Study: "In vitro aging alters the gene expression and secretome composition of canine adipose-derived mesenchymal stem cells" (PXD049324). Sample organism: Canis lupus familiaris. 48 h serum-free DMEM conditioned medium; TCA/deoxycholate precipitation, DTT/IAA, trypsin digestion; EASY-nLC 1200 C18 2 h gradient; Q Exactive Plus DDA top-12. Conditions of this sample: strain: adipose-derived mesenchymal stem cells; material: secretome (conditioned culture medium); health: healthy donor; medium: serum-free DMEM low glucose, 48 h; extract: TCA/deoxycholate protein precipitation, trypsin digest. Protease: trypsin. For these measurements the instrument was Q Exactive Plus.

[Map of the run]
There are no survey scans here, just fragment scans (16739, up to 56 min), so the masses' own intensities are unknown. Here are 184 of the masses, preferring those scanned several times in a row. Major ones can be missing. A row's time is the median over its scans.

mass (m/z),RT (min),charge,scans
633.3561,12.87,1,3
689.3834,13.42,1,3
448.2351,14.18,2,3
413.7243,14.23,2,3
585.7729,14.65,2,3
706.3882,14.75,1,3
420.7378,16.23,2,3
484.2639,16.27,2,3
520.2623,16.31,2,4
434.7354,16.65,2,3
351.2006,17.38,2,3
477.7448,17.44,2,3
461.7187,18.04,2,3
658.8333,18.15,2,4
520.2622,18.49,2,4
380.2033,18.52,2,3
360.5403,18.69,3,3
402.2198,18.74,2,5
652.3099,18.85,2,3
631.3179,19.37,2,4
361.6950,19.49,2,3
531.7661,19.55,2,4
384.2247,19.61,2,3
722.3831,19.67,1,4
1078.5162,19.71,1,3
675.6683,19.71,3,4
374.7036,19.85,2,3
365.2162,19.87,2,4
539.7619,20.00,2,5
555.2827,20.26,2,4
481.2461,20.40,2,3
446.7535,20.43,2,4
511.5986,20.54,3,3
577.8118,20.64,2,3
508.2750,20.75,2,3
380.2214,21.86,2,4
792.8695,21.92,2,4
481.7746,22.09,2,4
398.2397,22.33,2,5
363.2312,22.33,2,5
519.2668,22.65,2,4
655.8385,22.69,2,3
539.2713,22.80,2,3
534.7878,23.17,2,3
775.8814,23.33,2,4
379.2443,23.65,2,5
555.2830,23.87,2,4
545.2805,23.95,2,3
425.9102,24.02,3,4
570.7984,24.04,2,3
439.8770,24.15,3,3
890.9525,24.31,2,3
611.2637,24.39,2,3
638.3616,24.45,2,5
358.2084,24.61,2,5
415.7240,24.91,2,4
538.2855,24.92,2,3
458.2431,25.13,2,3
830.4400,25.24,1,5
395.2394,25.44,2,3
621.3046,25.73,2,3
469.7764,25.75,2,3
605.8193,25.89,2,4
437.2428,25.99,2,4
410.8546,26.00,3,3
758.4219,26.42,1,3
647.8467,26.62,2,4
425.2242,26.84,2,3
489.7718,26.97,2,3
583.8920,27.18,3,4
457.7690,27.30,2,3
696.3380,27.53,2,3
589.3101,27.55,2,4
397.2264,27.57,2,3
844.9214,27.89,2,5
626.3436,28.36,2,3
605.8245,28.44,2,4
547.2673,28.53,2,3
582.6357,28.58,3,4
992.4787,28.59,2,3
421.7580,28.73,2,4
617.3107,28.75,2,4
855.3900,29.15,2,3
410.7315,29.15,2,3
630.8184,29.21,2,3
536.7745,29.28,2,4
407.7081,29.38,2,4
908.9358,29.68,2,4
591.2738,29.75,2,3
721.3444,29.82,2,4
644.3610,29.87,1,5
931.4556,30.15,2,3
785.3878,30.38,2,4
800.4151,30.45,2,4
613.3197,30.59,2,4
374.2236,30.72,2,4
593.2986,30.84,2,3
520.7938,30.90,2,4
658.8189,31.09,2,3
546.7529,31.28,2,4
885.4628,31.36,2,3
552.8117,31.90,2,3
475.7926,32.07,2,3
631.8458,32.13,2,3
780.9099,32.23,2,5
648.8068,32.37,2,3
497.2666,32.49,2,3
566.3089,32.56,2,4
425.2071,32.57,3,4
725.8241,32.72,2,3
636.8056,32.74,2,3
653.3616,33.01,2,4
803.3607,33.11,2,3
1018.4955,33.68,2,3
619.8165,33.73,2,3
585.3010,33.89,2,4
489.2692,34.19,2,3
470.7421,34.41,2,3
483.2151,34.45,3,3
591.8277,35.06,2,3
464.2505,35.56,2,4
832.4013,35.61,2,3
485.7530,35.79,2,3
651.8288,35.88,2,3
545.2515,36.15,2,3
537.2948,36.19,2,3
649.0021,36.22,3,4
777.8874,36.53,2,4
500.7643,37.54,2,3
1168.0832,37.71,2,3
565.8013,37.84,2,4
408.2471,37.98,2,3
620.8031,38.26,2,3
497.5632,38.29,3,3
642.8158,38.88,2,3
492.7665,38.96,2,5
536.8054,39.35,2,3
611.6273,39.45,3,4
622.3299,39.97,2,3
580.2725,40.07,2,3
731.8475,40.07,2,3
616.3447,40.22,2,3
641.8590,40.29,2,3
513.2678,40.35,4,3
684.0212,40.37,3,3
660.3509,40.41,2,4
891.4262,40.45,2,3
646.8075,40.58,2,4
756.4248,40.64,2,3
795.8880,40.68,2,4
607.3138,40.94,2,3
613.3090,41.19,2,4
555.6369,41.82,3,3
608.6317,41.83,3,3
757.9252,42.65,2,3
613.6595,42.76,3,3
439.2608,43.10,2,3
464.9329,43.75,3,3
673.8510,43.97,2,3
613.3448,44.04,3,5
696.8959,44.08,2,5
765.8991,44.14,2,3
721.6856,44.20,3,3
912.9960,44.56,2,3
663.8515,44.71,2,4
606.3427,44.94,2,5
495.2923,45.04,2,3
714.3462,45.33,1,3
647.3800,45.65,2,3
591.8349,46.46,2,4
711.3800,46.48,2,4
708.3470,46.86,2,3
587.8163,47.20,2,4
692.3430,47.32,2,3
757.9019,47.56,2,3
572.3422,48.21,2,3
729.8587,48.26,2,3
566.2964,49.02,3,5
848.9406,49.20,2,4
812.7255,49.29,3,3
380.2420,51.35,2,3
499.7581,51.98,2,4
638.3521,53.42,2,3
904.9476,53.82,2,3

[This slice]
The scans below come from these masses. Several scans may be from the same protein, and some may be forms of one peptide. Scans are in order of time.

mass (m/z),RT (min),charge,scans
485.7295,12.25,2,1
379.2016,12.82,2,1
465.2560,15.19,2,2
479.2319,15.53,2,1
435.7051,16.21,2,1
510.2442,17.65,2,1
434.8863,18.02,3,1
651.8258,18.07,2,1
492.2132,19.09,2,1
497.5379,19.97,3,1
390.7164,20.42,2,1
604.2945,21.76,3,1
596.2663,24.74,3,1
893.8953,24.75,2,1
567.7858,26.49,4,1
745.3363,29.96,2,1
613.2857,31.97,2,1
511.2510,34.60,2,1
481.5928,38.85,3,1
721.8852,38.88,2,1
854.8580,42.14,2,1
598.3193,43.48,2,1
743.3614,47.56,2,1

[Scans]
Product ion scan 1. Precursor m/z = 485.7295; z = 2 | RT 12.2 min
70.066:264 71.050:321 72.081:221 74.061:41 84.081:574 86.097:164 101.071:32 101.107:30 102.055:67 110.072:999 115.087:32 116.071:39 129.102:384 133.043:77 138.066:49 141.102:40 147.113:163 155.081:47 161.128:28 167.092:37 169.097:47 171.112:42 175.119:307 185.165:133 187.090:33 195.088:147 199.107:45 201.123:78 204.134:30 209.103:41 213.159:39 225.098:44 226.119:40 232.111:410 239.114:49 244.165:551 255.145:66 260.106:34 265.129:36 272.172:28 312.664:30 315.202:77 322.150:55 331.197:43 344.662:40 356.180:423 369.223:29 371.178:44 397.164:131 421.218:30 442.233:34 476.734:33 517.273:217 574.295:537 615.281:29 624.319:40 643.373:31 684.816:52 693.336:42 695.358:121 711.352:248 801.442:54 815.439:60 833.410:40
Peak labels:
y1 +R: 175.119
y5: 517.273
y6 +G: 574.295
y7 +H: 711.352
y7^2: 356.180
b2 +C(cam)V: 260.106
b3 +H: 397.164
y7-H2O: 693.336
a1: 133.043
a2: 232.111
int GP: 155.081
int HG-CO: 167.092
int PT-CO: 171.112
int HG: 195.088
int PT: 199.107
imm(P): 70.066
imm(V): 72.081
imm(T): 74.061
imm(H): 110.072
Peptide call: C(cam)VHGPTGSR
P(correct): 95%
Other contenders: none close
Protein: Latent transforming growth factor beta binding protein 4 (LTBP4, A0A8C0S9E3)

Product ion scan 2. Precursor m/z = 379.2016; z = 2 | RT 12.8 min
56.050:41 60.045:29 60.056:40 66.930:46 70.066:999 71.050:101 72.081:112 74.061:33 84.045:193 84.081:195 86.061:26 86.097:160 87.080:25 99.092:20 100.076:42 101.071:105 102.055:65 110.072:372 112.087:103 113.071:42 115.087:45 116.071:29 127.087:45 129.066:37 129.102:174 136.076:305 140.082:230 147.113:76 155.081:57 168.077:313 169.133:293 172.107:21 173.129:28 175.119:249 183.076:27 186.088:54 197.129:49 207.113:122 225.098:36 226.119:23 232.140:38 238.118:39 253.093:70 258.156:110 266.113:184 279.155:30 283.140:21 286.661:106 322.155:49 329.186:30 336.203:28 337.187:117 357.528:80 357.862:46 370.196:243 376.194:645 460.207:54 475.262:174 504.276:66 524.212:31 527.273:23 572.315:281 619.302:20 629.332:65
Peak labels:
y1 +R: 175.119
y2 +G: 232.140
y4 +GS: 376.194
y5 +V: 475.262
y6 +P: 572.315
y6^2: 286.661
y7 +G: 629.332
b2 +QG: 186.088
b3 +P: 283.140
b2-H2O: 168.077
b3-NH3: 266.113
a1: 101.071
prec-H2O^2: 370.196
int GP-CO: 127.087
int GP: 155.081
int PV-CO: 169.133
int PV: 197.129
imm(S): 60.045
imm(P): 70.066
imm(V): 72.081
imm(Q-NH3): 84.045
imm(R-NH3): 112.087
Peptide call: QGPVGSGR
P(correct): 99%
Other contenders: none close
Protein: Latent transforming growth factor beta binding protein 4 (LTBP4, A0A8C0S9E3)

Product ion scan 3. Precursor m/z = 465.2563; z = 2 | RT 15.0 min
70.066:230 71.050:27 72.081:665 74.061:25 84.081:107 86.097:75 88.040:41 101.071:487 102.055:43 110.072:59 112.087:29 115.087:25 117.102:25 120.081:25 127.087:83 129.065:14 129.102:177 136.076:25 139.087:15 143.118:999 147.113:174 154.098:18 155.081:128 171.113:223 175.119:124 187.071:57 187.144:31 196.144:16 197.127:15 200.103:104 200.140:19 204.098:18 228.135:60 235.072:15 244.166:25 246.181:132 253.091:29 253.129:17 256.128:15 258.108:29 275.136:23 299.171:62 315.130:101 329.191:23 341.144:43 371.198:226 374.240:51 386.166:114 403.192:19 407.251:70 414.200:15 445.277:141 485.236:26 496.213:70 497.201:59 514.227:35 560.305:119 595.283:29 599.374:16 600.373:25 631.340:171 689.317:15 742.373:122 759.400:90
Peak labels:
y1 +K: 147.113
y2 +V: 246.181
y3 +Q: 374.240
y4 +A: 445.277
y5 +D: 560.305
y6 +A: 631.340
y7 +Q: 759.400
b2 +AV: 171.113
b3 +Q: 299.171
b5 +AD: 485.236
y1-H2O: 129.102
y7-NH3: 742.373
y7-H2O^2: 371.198
a2: 143.118
int AD: 187.071
int QA: 200.103
int VQ-CO: 200.140
int VQ: 228.135
int ADA: 258.108
int QAD: 315.130
int QADA: 386.166
int VQAD: 414.200
imm(V): 72.081
imm(K-NH3): 84.081
imm(D): 88.040
imm(Q): 101.071
Peptide call: AVQADAQVK
P(correct): 99%
Other contenders: none close
Protein: Programmed cell death 6-interacting protein (PDCD6IP, A0A8C0PIN7)

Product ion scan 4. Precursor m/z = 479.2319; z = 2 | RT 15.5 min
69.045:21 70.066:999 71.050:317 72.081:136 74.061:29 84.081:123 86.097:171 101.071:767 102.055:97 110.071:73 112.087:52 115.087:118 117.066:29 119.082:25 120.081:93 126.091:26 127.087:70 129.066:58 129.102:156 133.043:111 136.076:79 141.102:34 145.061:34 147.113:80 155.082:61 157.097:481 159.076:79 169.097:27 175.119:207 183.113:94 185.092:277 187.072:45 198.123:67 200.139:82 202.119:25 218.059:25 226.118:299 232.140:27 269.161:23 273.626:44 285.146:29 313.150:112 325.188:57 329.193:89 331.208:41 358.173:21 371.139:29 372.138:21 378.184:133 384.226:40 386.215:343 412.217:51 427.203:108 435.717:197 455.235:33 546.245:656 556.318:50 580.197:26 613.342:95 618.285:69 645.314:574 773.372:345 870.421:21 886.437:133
Peak labels:
y1 +R: 175.119
y2 +G: 232.140
y3 +P: 329.193
y4 +G: 386.215
y5 +C(cam): 546.245
y5^2: 273.626
y6 +V: 645.314
y7 +Q: 773.372
y8 +P: 870.421
y8^2: 435.717
b2 +SP: 185.092
b3 +Q: 313.150
b4 +V: 412.217
y8-NH3^2: 427.203
a2: 157.097
a4: 384.226
int GP-CO: 127.087
int GP: 155.082
int PQ-CO: 198.123
int C(cam)G: 218.059
int PQ: 226.118
int PQV: 325.188
imm(P): 70.066
imm(V): 72.081
imm(Q): 101.071
imm(R-NH3): 112.087
imm(C(cam)): 133.043
Peptide call: SPQVC(cam)GPGR
P(correct): 99%
Other contenders: none close
Protein: Latent transforming growth factor beta binding protein 4 (LTBP4, A0A8C0S9E3)

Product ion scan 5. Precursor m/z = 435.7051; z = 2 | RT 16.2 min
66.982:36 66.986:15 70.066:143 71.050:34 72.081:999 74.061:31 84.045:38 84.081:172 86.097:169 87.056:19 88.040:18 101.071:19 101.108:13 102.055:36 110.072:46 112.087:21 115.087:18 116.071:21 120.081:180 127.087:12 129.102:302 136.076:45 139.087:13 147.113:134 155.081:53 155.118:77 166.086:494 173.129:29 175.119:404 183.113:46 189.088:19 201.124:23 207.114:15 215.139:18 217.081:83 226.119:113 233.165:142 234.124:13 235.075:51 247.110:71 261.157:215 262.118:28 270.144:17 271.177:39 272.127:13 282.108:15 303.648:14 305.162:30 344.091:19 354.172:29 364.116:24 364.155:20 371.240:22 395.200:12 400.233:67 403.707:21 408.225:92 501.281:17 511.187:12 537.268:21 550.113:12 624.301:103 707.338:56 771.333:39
Peak labels:
y1 +K: 147.113
y2 +N: 261.157
y3 +F: 408.225
y4 +E: 537.268
y5 +S: 624.301
y6 +M(ox): 771.333
b2 +VM(ox): 247.110
y1-H2O: 129.102
y5-H2O^2: 303.648
y6-CH4SO: 707.338
b2-CH4SO: 183.113
b3-CH4SO: 270.144
prec-CH4SO^2: 403.707
int M(ox)SE: 364.116
int M(ox)SEF: 511.187
imm(V): 72.081
imm(E-H2O): 84.045
imm(K-NH3): 84.081
imm(N): 87.056
imm(K): 101.108
imm(E): 102.055
imm(F): 120.081
Peptide call: VM(ox)SEFNK
P(correct): 99%
Other contenders: none close
Protein: CD63 antigen (CD63, A0A8C0RX07)

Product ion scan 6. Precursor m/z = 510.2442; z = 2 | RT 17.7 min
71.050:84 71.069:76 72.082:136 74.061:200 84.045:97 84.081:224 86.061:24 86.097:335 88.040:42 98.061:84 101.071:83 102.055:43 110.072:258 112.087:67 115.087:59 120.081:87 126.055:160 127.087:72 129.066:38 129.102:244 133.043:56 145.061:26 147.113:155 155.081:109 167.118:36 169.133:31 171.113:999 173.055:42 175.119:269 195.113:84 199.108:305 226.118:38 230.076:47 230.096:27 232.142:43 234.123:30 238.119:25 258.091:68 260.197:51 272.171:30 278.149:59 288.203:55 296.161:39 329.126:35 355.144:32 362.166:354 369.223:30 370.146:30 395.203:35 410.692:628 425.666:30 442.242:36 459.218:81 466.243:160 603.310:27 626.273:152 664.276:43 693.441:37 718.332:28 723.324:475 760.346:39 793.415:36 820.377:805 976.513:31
Peak labels:
y1 +R: 175.119
y2 +G: 232.142
y3 +Y: 395.203
y4 +A: 466.243
y5 +C(cam): 626.273
y6 +P: 723.324
y6^2: 362.166
y7 +P: 820.377
y7^2: 410.692
y8^2 +P: 459.218
b2 +TP: 199.108
b3 +P: 296.161
b3-H2O: 278.149
a1: 74.061
a2: 171.113
int PP-CO: 167.118
int PP: 195.113
int PC(cam)-CO: 230.096
int PC(cam): 258.091
int PC(cam)A: 329.126
int PPC(cam): 355.144
imm(R-NH3): 112.087
imm(C(cam)): 133.043
Peptide call: TPPPC(cam)AYGR selected as M+1
P(correct): 99%
Other contenders: none close
Protein: Latent transforming growth factor beta binding protein 4 (LTBP4, A0A8C0S9E3)

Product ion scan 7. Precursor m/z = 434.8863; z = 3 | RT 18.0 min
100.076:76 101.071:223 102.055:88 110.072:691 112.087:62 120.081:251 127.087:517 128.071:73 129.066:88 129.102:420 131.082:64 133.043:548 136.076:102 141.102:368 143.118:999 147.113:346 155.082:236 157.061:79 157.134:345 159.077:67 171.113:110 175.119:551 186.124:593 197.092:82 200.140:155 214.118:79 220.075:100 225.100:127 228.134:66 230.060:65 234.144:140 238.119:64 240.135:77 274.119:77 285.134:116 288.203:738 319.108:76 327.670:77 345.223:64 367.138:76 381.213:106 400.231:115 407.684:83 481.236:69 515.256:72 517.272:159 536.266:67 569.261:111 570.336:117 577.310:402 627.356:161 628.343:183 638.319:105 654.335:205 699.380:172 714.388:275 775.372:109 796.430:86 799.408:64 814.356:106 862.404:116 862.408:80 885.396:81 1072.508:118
Peak labels:
y1 +K: 147.113
y2 +S: 234.144
y3 +F: 381.213
y5 +QE: 638.319
y6 +H: 775.372
y7 +S: 862.404
y8^2 +V: 481.236
b2 +NV: 214.118
y1-H2O: 129.102
y9-NH3: 1072.508
y9-H2O^2: 536.266
b2-NH3: 197.092
a2: 186.124
imm(Q): 101.071
imm(E): 102.055
imm(H): 110.072
imm(F): 120.081
Peptide call: NVQVSHQEFSK
P(correct): 99%
Other contenders: none close
Protein: Programmed cell death 6-interacting protein (PDCD6IP, A0A8C0PIN7)

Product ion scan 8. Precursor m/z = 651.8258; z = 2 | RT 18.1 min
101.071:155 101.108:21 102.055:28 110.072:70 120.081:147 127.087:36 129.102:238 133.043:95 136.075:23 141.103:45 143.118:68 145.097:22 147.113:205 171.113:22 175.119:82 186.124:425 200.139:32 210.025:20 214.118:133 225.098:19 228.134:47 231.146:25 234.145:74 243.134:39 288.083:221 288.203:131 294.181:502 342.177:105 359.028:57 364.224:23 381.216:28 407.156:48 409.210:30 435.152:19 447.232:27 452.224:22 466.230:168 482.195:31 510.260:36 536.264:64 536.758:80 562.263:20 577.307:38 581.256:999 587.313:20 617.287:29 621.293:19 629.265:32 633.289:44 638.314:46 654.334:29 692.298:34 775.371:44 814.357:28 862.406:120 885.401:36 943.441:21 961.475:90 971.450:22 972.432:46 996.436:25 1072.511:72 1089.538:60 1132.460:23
The same neutral mass as scan 7, at another charge and at about the same time. Recurring here: scan 7's b2, y1, y2, y3, y5, y6 and y7.
Peak labels:
y1 +K: 147.113
y2 +S: 234.145
y3 +F: 381.216
y4 +E: 510.260
y5 +Q: 638.314
y6 +H: 775.371
y7 +S: 862.406
y8 +V: 961.475
y9 +Q: 1089.538
b2 +NV: 214.118
b3 +Q: 342.177
y1-H2O: 129.102
y5-NH3: 621.293
y9-NH3: 1072.511
y9-H2O^2: 536.264
y9-NH3^2: 536.758
a2: 186.124
int QVSH: 452.224
imm(Q): 101.071
imm(K): 101.108
imm(E): 102.055
imm(H): 110.072
imm(F): 120.081
Peptide call: NVQVSHQEFSK
P(correct): 99%
Other contenders: none close
Protein: Programmed cell death 6-interacting protein (PDCD6IP, A0A8C0PIN7)

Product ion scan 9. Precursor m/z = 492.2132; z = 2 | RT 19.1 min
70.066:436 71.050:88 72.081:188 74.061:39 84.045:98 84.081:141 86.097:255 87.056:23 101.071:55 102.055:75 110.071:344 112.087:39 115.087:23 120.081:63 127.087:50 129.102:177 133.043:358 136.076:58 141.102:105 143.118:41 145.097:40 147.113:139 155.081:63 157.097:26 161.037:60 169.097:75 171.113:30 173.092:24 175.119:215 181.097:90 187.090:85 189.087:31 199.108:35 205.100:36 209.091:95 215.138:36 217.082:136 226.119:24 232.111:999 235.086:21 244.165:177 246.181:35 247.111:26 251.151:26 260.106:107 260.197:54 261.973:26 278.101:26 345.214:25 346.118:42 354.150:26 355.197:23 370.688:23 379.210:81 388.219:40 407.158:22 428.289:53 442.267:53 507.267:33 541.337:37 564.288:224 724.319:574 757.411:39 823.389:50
Peak labels:
y1 +R: 175.119
y3 +GF: 379.210
y4 +Q: 507.267
y5 +G: 564.288
y6 +C(cam): 724.319
y7 +V: 823.389
b2 +C(cam)V: 260.106
y6-NH3^2: 354.150
a1: 133.043
a2: 232.111
int C(cam)GQ: 346.118
imm(V): 72.081
imm(Q-NH3): 84.045
imm(Q): 101.071
imm(R-NH3): 112.087
imm(F): 120.081
Peptide call: C(cam)VC(cam)GQGFR
P(correct): 99%
Other contenders: none close
Protein: Latent transforming growth factor beta binding protein 4 (LTBP4, A0A8C0S9E3)

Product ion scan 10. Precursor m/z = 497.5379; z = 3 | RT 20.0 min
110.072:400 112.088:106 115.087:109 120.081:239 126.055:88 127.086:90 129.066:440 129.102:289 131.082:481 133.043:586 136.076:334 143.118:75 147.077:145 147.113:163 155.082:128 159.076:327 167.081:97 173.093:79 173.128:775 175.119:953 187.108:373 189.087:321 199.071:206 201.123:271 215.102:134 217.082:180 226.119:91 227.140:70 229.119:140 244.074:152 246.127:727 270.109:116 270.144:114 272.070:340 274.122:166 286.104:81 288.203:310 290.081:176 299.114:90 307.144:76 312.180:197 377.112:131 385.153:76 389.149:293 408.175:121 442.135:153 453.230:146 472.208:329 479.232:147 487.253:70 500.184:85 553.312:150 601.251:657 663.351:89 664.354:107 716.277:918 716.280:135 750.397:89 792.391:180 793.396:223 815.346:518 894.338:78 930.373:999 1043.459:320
Peak labels:
y1 +R: 175.119
y2 +H: 312.180
y3 +C(cam): 472.208
y4 +E: 601.251
y5 +D: 716.277
y6 +V: 815.346
y6^2: 408.175
y7 +D: 930.373
y8 +L: 1043.459
b2 +AS: 159.076
b3-H2O: 270.109
a2: 131.082
int SEC(cam): 377.112
int C(cam)LD: 389.149
imm(H): 110.072
imm(R-NH3): 112.088
imm(C(cam)): 133.043
Peptide call: ASEC(cam)LDVDEC(cam)HR
P(correct): 99%
Other contenders: none close
Protein: Latent transforming growth factor beta binding protein 4 (LTBP4, A0A8C0S9E3)

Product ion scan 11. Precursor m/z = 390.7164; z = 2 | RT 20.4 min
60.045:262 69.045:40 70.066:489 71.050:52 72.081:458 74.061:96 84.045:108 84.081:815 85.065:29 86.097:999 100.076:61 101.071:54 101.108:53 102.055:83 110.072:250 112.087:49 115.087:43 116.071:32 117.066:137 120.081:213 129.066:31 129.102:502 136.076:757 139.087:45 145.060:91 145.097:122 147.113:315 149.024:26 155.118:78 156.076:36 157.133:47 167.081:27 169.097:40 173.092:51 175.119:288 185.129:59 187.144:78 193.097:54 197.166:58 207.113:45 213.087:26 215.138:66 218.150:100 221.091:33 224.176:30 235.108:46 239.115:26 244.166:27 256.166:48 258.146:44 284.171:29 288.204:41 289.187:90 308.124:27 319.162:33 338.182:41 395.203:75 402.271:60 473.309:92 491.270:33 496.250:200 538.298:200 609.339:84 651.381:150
Peak labels:
y1 +K: 147.113
y2 +A: 218.150
y3 +A: 289.187
y4 +L: 402.271
y5 +A: 473.309
b2 +SG: 145.060
b3 +Y: 308.124
y1-H2O: 129.102
a1: 60.045
a2: 117.066
int ALA: 256.166
imm(K-NH3): 84.081
imm(L/I): 86.097
imm(K): 101.108
imm(Y): 136.076
Peptide call: SGYALAAK
P(correct): 99%
Other contenders: none close
Protein: folate gamma-glutamyl hydrolase (A0A8C0T6H5)

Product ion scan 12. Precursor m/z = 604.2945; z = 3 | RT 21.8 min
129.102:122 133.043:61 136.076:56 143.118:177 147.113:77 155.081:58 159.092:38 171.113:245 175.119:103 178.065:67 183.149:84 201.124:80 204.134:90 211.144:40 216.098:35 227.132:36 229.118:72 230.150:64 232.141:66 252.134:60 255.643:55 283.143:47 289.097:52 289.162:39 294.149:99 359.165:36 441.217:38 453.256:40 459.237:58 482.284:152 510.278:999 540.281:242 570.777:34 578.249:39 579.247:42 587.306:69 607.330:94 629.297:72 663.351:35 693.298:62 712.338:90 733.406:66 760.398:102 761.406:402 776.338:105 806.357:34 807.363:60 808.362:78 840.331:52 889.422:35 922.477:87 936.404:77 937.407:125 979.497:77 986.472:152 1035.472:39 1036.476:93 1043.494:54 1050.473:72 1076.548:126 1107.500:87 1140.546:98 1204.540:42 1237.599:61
Peak labels: none made
Peptide call: unknown

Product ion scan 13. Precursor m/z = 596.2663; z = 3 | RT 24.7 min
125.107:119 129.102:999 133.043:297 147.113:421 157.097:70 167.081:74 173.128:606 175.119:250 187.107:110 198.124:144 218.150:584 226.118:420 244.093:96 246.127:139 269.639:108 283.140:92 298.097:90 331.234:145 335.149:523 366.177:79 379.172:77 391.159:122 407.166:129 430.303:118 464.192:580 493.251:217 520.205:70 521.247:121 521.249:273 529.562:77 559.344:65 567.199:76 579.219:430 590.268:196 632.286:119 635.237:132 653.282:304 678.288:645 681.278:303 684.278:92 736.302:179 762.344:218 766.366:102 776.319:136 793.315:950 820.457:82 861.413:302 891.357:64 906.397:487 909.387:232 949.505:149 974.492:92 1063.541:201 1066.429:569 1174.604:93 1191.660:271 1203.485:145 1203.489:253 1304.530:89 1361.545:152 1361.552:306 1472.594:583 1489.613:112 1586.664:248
Peak labels:
y1 +R: 175.119
y2 +C(cam): 335.149
y3 +E: 464.192
y4 +D: 579.219
y5 +V: 678.288
y6 +D: 793.315
y7 +I: 906.397
y8 +C(cam): 1066.429
y9 +H: 1203.489
y10 +T: 1304.530
y11 +G: 1361.552
y11^2: 681.278
y12 +Q: 1489.613
y13 +P: 1586.664
y13^3: 529.562
y12-NH3: 1472.594
y12-H2O^2: 736.302
a2: 173.128
prec-H2O^3: 590.268
int PQ-CO: 198.124
int PQ: 226.118
int PQG: 283.140
int HC(cam): 298.097
int PQGTH: 521.247
imm(C(cam)): 133.043
Peptide call: LSPQGTHC(cam)IDVDEC(cam)R
P(correct): 99%
Other contenders: none close
Protein: Latent transforming growth factor beta binding protein 4 (LTBP4, A0A8C0S9E3)
Apparently also in the isolation window: KNENFEVIAK, 2+, precursor 596.32. Ions: y1 147.113, y2 218.150, y3 331.234, y4 430.303, y5 559.344, b6 762.344, y7 820.457, b7 861.413, b8 974.492, y9 1063.541

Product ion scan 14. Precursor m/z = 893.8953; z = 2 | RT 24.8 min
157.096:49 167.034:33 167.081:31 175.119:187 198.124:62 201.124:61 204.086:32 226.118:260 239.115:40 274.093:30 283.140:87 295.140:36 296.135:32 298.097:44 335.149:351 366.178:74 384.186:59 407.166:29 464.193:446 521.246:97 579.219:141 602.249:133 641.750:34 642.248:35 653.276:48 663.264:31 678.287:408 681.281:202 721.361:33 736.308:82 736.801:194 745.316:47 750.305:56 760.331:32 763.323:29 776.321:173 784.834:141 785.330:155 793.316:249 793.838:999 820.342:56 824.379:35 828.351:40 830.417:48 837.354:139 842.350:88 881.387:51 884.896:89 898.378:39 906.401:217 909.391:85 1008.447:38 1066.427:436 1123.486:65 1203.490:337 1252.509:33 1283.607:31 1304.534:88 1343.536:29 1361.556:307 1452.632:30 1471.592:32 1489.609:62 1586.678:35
Same neutral mass as scan 13, at another charge and at about the same time. Recurring here: scan 13's y7, y8, y9, y10, y11, y11^2, y12 and y13.
Peak labels:
y1 +R: 175.119
y2 +C(cam): 335.149
y3 +E: 464.193
y4 +D: 579.219
y5 +V: 678.287
y6 +D: 793.316
y7 +I: 906.401
y8 +C(cam): 1066.427
y9 +H: 1203.490
y9^2: 602.249
y10 +T: 1304.534
y11 +G: 1361.556
y11^2: 681.281
y12 +Q: 1489.609
y12^2: 745.316
y13 +P: 1586.678
y13^2: 793.838
y14^2 +S: 837.354
b2 +LS: 201.124
b7: 721.361
b8 +C(cam): 881.387
b13: 1452.632
y11-H2O: 1343.536
y12-H2O: 1471.592
y12-H2O^2: 736.308
y12-NH3^2: 736.801
y13-H2O^2: 784.834
y13-NH3^2: 785.330
y14-H2O^2: 828.351
prec-H2O^2: 884.896
int PQ-CO: 198.124
int PQ: 226.118
int TH: 239.115
int PQG: 283.140
int GTH: 296.135
int HC(cam): 298.097
int PQGT: 384.186
int PQGTH: 521.246
Peptide call: LSPQGTHC(cam)IDVDEC(cam)R
P(correct): 99%
Other contenders: none close
Protein: Latent transforming growth factor beta binding protein 4 (LTBP4, A0A8C0S9E3)

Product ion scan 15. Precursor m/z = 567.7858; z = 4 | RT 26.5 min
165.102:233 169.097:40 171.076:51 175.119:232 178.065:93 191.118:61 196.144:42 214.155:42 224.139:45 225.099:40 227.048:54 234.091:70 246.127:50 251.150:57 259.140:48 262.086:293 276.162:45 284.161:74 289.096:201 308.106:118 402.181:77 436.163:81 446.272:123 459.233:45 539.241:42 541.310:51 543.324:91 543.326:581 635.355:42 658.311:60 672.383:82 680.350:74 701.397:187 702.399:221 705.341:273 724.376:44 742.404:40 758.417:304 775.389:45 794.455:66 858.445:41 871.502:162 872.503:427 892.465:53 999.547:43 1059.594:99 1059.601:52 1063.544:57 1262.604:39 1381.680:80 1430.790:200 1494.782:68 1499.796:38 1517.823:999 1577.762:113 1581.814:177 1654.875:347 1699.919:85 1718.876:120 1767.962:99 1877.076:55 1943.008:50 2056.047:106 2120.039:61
Peak labels:
y1 +R: 175.119
y2 +T: 276.162
y4 +GL: 446.272
y5 +P: 543.324
y8 +PAM(ox): 858.445
y15: 1494.782
y16 +S: 1581.814
y17 +H: 1718.876
y20 +C(cam)QL: 2120.039
b2 +FC(cam): 308.106
b3 +Q: 436.163
b13^2: 705.341
b15 +PA: 1577.762
y2-NH3: 259.140
y8-CH4SO: 794.455
y11-CH4SO: 1059.594
y15-CH4SO: 1430.790
y16-CH4SO: 1517.823
y17-CH4SO: 1654.875
y18-CH4SO: 1767.962
y19-NH3: 1943.008
y20-CH4SO: 2056.047
int C(cam)QL: 402.181
int C(cam)QLH: 539.241
Peptide call: FC(cam)QLHSSGARPPAPAM(ox)PGLTR selected as M+1
P(correct): 80%
Other contenders: FC(cam)QLHSSGARPPAPAMP(ox)GLTR selected as M+1 (confidence 15%)
Protein: Latent transforming growth factor beta binding protein 4 (LTBP4, A0A8C0S9E3)

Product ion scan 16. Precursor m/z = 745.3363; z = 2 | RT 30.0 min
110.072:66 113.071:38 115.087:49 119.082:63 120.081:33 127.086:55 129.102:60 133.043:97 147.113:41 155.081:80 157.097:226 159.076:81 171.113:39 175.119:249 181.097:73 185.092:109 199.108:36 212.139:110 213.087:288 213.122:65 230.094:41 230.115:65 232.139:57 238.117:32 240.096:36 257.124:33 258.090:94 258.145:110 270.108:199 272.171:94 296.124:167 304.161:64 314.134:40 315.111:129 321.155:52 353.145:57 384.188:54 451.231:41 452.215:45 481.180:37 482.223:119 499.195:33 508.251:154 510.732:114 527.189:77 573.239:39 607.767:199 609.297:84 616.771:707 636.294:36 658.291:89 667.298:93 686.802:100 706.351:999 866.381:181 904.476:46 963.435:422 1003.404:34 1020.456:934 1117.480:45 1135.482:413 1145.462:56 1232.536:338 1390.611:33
Peak labels:
y1 +R: 175.119
y2 +E: 304.161
y3 +F: 451.231
y4 +G: 508.251
y5 +T: 609.297
y6 +P: 706.351
y7 +C(cam): 866.381
y8 +P: 963.435
y8^2: 482.223
y9 +G: 1020.456
y9^2: 510.732
y10 +D: 1135.482
y11 +P: 1232.536
y11^2: 616.771
y12^2 +T: 667.298
y13 +G: 1390.611
b2 +VG: 157.097
b3 +T: 258.145
y10-H2O: 1117.480
y11-H2O^2: 607.767
y12-H2O^2: 658.291
y13-H2O^2: 686.802
b5-H2O: 452.215
a2: 129.102
int GP-CO: 127.086
int GP: 155.081
int GT: 159.076
int TP-CO: 171.113
int TP-H2O: 181.097
int PD-CO: 185.092
int TP: 199.108
int PD: 213.087
int PC(cam)-CO: 230.094
int PC(cam): 258.090
int PDG: 270.108
int TPD-H2O: 296.124
int TPD: 314.134
int GPC(cam): 315.111
int PDGPC(cam): 527.189
imm(F): 120.081
imm(C(cam)): 133.043
Peptide call: VGTPDGPC(cam)PTGFER
P(correct): 90%
Other contenders: none close
Protein: Latent transforming growth factor beta binding protein 4 (LTBP4, A0A8C0S9E3)

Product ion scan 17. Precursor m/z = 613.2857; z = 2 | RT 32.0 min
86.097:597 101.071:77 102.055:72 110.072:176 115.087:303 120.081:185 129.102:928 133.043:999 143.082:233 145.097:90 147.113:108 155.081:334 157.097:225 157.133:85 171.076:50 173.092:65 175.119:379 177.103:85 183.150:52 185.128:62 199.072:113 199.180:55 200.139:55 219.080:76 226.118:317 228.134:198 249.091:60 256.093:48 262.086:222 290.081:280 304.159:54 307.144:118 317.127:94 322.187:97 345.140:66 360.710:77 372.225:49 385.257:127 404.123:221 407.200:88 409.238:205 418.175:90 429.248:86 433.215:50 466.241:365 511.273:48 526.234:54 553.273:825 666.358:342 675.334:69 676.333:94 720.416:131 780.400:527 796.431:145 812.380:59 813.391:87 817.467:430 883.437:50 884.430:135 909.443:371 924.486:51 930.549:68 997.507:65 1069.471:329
Peak labels:
y1 +R: 175.119
y2 +F: 322.187
y4 +GS: 466.241
y5 +S: 553.273
y6 +L: 666.358
y7 +N: 780.400
y8 +E: 909.443
y9 +C(cam): 1069.471
b2 +GV: 157.097
b3 +C(cam): 317.127
y9-H2O^2: 526.234
a2: 129.102
int NL-CO: 200.139
int NL: 228.134
int C(cam)E-CO: 262.086
int C(cam)E: 290.081
int C(cam)EN: 404.123
imm(L/I): 86.097
imm(E): 102.055
imm(F): 120.081
imm(C(cam)): 133.043
Peptide call: GVC(cam)ENLSGSFR
P(correct): 99%
Other contenders: none close
Protein: Latent transforming growth factor beta binding protein 4 (LTBP4, A0A8C0S9E3)
Apparently also in the isolation window: AASDIAM(ox)TELPPTHPIR, 3+, precursor 612.65. Ions: b2 143.082, b4 345.140, y3 385.257, y6 720.416, y7 817.467, y8 930.549

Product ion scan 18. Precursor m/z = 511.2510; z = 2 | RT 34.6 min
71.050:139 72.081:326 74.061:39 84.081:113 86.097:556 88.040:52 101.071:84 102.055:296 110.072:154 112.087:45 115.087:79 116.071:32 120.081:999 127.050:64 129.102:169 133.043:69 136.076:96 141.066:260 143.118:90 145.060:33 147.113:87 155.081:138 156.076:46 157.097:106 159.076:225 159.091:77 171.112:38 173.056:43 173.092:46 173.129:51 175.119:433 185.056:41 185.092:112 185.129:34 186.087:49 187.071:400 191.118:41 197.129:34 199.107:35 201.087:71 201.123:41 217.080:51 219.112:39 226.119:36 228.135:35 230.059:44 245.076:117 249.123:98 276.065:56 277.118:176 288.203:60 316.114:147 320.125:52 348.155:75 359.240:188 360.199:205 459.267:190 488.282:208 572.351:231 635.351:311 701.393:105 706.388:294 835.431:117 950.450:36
Peak labels:
y1 +R: 175.119
y2 +L: 288.203
y3 +A: 359.240
y4 +E: 488.282
y5 +F: 635.351
y6 +A: 706.388
y7 +E: 835.431
y8 +D: 950.450
b2 +AD: 187.071
b3 +E: 316.114
a2: 159.076
int EA-CO: 173.092
int AL: 185.129
int AF-CO: 191.118
int EA: 201.087
int DE-CO: 217.080
int AF: 219.112
int DE: 245.076
int FE-CO: 249.123
int FE: 277.118
int EAF: 348.155
imm(L/I): 86.097
imm(D): 88.040
imm(E): 102.055
imm(R-NH3): 112.087
imm(F): 120.081
Peptide call: ADEAFEALR
P(correct): 99%
Other contenders: none close
Protein: Elongin-B (ELOB, A0A8P0NKH6)

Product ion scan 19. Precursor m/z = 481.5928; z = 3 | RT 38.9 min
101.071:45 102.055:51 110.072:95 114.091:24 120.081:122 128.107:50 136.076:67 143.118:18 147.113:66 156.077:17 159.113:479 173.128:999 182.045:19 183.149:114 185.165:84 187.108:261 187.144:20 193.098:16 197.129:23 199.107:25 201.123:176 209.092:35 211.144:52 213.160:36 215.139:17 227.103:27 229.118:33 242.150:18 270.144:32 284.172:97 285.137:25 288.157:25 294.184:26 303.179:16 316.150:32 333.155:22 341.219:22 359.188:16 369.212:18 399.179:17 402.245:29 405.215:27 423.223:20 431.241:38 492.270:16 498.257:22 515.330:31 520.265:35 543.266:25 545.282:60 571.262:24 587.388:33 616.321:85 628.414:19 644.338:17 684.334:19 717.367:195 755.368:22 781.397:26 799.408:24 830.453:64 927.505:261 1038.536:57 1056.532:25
Peak labels:
y1 +K: 147.113
y2 +H: 284.172
y3 +F: 431.241
y4 +N: 545.282
y5 +A: 616.321
y6 +T: 717.367
y6^2: 359.188
y7 +L: 830.453
y8 +P: 927.505
b2 +SL: 201.123
b3 +S: 288.157
y9-H2O: 1038.536
y9-NH3^2: 520.265
b3-H2O: 270.144
b4-H2O: 369.212
b5-H2O: 498.257
a2: 173.128
int SV-CO: 159.113
int PL-CO: 183.149
int SV: 187.108
int LT-CO: 187.144
int LT-H2O: 197.129
int EP-CO: 199.107
int EP-H2O: 209.092
int PL: 211.144
int LT: 215.139
int EP: 227.103
int VE: 229.118
int FH: 285.137
int SVE: 316.150
int ANF: 333.155
int NFH: 399.179
int PLTANF: 644.338
imm(E): 102.055
imm(H): 110.072
imm(F): 120.081
Peptide call: SLSVEPLTANFHK
P(correct): 99%
Other contenders: none close
Protein: folate gamma-glutamyl hydrolase (A0A8C0T6H5)

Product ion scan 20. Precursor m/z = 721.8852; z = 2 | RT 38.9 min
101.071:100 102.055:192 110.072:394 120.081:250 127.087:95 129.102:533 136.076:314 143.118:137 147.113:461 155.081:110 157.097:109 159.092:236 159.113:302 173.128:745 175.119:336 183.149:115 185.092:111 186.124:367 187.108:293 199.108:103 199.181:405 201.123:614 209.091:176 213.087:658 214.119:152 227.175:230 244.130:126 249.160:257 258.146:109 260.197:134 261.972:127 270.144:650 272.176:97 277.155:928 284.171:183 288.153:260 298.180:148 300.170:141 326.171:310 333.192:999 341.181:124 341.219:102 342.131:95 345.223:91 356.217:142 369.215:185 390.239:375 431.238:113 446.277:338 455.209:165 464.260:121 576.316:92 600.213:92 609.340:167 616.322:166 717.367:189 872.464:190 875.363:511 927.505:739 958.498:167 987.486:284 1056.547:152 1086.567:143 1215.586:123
Same neutral mass as scan 19, in a different charge state and at about the same time. Shared peaks include that scan's b2, b3, y1, y2, y3, y5, y6 and y8.
Peak labels:
y1 +K: 147.113
y2 +H: 284.171
y3 +F: 431.238
y5 +AN: 616.322
y6 +T: 717.367
y8 +PL: 927.505
y8^2: 464.260
y9 +E: 1056.547
b2 +SL: 201.123
b3 +S: 288.153
y1-H2O: 129.102
b3-H2O: 270.144
b4-H2O: 369.215
a2: 173.128
int VEP: 326.171
imm(E): 102.055
imm(H): 110.072
imm(F): 120.081
Peptide call: SLSVEPLTANFHK
P(correct): 99%
Other contenders: none close
Protein: folate gamma-glutamyl hydrolase (A0A8C0T6H5)

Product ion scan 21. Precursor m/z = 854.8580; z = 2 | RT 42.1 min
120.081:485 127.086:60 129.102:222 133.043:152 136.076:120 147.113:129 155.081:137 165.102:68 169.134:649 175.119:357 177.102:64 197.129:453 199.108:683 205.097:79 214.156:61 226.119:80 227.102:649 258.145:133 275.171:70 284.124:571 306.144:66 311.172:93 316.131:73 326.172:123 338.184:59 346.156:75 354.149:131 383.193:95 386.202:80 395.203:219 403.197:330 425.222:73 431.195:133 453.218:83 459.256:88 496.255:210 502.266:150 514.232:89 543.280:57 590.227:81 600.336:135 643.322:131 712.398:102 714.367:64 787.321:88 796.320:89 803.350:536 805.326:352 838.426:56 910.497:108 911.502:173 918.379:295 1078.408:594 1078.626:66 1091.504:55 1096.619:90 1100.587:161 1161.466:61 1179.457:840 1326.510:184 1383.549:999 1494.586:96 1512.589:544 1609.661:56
Peak labels:
y1 +R: 175.119
y2 +Y: 338.184
y3 +G: 395.203
y4 +T: 496.255
y5 +F: 643.322
y6 +C(cam): 803.350
y7 +D: 918.379
y8 +C(cam): 1078.408
y9 +T: 1179.457
y9^2: 590.227
y10 +F: 1326.510
y11 +G: 1383.549
y12 +E: 1512.589
y13 +P: 1609.661
y13^2: 805.326
b2 +VP: 197.129
b3 +E: 326.172
b4 +G: 383.193
y12-H2O: 1494.586
y13-H2O^2: 796.320
a2: 169.134
int GF-CO: 177.102
int PE-CO: 199.108
int GF: 205.097
int PE: 227.102
int PEG: 284.124
int GFT: 306.144
int PEGF: 431.195
imm(F): 120.081
imm(C(cam)): 133.043
imm(Y): 136.076
Peptide call: VPEGFTC(cam)DC(cam)FTGYR
P(correct): 99%
Other contenders: none close
Protein: Latent transforming growth factor beta binding protein 4 (LTBP4, A0A8C0S9E3)

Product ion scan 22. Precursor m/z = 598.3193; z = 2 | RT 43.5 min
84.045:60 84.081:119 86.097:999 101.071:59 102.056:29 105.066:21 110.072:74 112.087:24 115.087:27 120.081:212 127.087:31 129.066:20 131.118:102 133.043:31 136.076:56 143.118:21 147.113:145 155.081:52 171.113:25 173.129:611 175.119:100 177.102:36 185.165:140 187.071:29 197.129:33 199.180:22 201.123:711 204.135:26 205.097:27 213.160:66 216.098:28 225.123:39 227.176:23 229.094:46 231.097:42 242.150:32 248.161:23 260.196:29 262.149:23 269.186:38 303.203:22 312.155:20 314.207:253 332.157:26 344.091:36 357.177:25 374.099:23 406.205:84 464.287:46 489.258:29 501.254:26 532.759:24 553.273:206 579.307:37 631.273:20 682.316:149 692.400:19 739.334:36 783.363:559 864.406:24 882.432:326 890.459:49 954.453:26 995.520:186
Peak labels:
y1 +R: 175.119
y2 +S: 262.149
y4 +GS: 406.205
y5 +F: 553.273
y6 +E: 682.316
y7 +T: 783.363
y8 +V: 882.432
y9 +L: 995.520
b2 +SL: 201.123
b3 +L: 314.207
y3-NH3: 332.157
y9-H2O^2: 489.258
a2: 173.129
int FG-CO: 177.102
int LV-CO: 185.165
int LL-CO: 199.180
int FG: 205.097
int LV: 213.160
int LL: 227.176
int TE: 231.097
imm(E-H2O): 84.045
imm(L/I): 86.097
imm(E): 102.056
imm(R-NH3): 112.087
imm(F): 120.081
Peptide call: SLLVTEFGSSR
P(correct): 99%
Other contenders: none close
Protein: Inositol monophosphatase 1 (A0A8C0TBI6)

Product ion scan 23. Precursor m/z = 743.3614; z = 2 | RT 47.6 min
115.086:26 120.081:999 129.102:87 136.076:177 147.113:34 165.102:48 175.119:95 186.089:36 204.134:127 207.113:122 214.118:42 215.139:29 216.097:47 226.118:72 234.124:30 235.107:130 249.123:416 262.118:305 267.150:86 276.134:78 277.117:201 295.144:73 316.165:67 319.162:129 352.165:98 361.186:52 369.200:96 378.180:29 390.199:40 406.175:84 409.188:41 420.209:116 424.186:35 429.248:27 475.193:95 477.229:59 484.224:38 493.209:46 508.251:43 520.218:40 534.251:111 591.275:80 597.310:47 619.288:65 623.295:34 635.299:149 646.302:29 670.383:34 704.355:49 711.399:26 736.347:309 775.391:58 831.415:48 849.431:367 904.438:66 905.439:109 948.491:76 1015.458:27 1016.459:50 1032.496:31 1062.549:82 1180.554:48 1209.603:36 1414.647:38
Peak labels:
y1 +K: 147.113
y2 +G: 204.134
y3 +D: 319.162
y4 +T: 420.209
y5 +N: 534.251
y6 +T: 635.299
y7 +T: 736.347
y8 +L: 849.431
y9 +V: 948.491
y10 +N: 1062.549
y11 +F: 1209.603
b2 +EF: 277.117
b3 +F: 424.186
y1-H2O: 129.102
y8-H2O: 831.415
b3-H2O: 406.175
b4-H2O: 520.218
b5-H2O: 619.288
a2: 249.123
int NV: 214.118
int LT: 215.139
int TN: 216.097
int FN-CO: 234.124
int FN: 262.118
int FF-CO: 267.150
int FF: 295.144
int FNV: 361.186
int FFN: 409.188
imm(F): 120.081
Peptide call: EFFNVLTTNTDGK
P(correct): 99%
Other contenders: none close
Protein: folate gamma-glutamyl hydrolase (A0A8C0T6H5)

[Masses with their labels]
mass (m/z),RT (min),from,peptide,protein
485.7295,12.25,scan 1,C(cam)VHGPTGSR,LTBP4
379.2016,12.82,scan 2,QGPVGSGR,LTBP4
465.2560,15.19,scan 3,AVQADAQVK,PDCD6IP
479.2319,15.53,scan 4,SPQVC(cam)GPGR,LTBP4
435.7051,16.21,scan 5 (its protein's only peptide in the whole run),VM(ox)SEFNK,CD63 (rests on one peptide)
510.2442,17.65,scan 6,TPPPC(cam)AYGR selected as M+1,LTBP4
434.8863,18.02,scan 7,NVQVSHQEFSK,PDCD6IP
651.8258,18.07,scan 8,NVQVSHQEFSK,PDCD6IP
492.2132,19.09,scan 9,C(cam)VC(cam)GQGFR,LTBP4
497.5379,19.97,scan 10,ASEC(cam)LDVDEC(cam)HR,LTBP4
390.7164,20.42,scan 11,SGYALAAK,folate gamma-glutamyl hydrolase (A0A8C0T6H5)
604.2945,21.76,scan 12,unknown,-
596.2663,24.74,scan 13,LSPQGTHC(cam)IDVDEC(cam)R,LTBP4
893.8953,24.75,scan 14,LSPQGTHC(cam)IDVDEC(cam)R,LTBP4
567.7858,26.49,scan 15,FC(cam)QLHSSGARPPAPAM(ox)PGLTR selected as M+1 (site uncertain),LTBP4
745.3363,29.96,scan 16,VGTPDGPC(cam)PTGFER,LTBP4
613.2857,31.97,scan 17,GVC(cam)ENLSGSFR,LTBP4
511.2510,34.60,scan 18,ADEAFEALR,ELOB
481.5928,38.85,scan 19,SLSVEPLTANFHK,folate gamma-glutamyl hydrolase (A0A8C0T6H5)
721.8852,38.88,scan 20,SLSVEPLTANFHK,folate gamma-glutamyl hydrolase (A0A8C0T6H5)
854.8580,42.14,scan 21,VPEGFTC(cam)DC(cam)FTGYR,LTBP4
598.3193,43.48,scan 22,SLLVTEFGSSR,Inositol monophosphatase 1 (A0A8C0TBI6)
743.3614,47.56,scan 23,EFFNVLTTNTDGK,folate gamma-glutamyl hydrolase (A0A8C0T6H5)

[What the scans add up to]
- Scans 1, 2, 4, 6, 9, 10, 13, 14, 15, 16, 17 and 21: 11 peptides of Latent transforming growth factor beta binding protein 4 (LTBP4, A0A8C0S9E3). These scans cover residues 150-158, 217-237, 375-388, 585-593, 611-625, 645-652, 657-668, 718-728, 792-800, 1205-1212 and 1583-1596 of its 1767 residues.
- Scans 3, 7 and 8: 2 peptides of Programmed cell death 6-interacting protein (PDCD6IP, A0A8C0PIN7). These scans cover residues 502-510 and 628-638 of its 913 residues.
- Scans 11, 19, 20 and 23: 3 peptides of folate gamma-glutamyl hydrolase (A0A8C0T6H5). These scans cover residues 375-382, 454-466 and 482-494 of its 588 residues.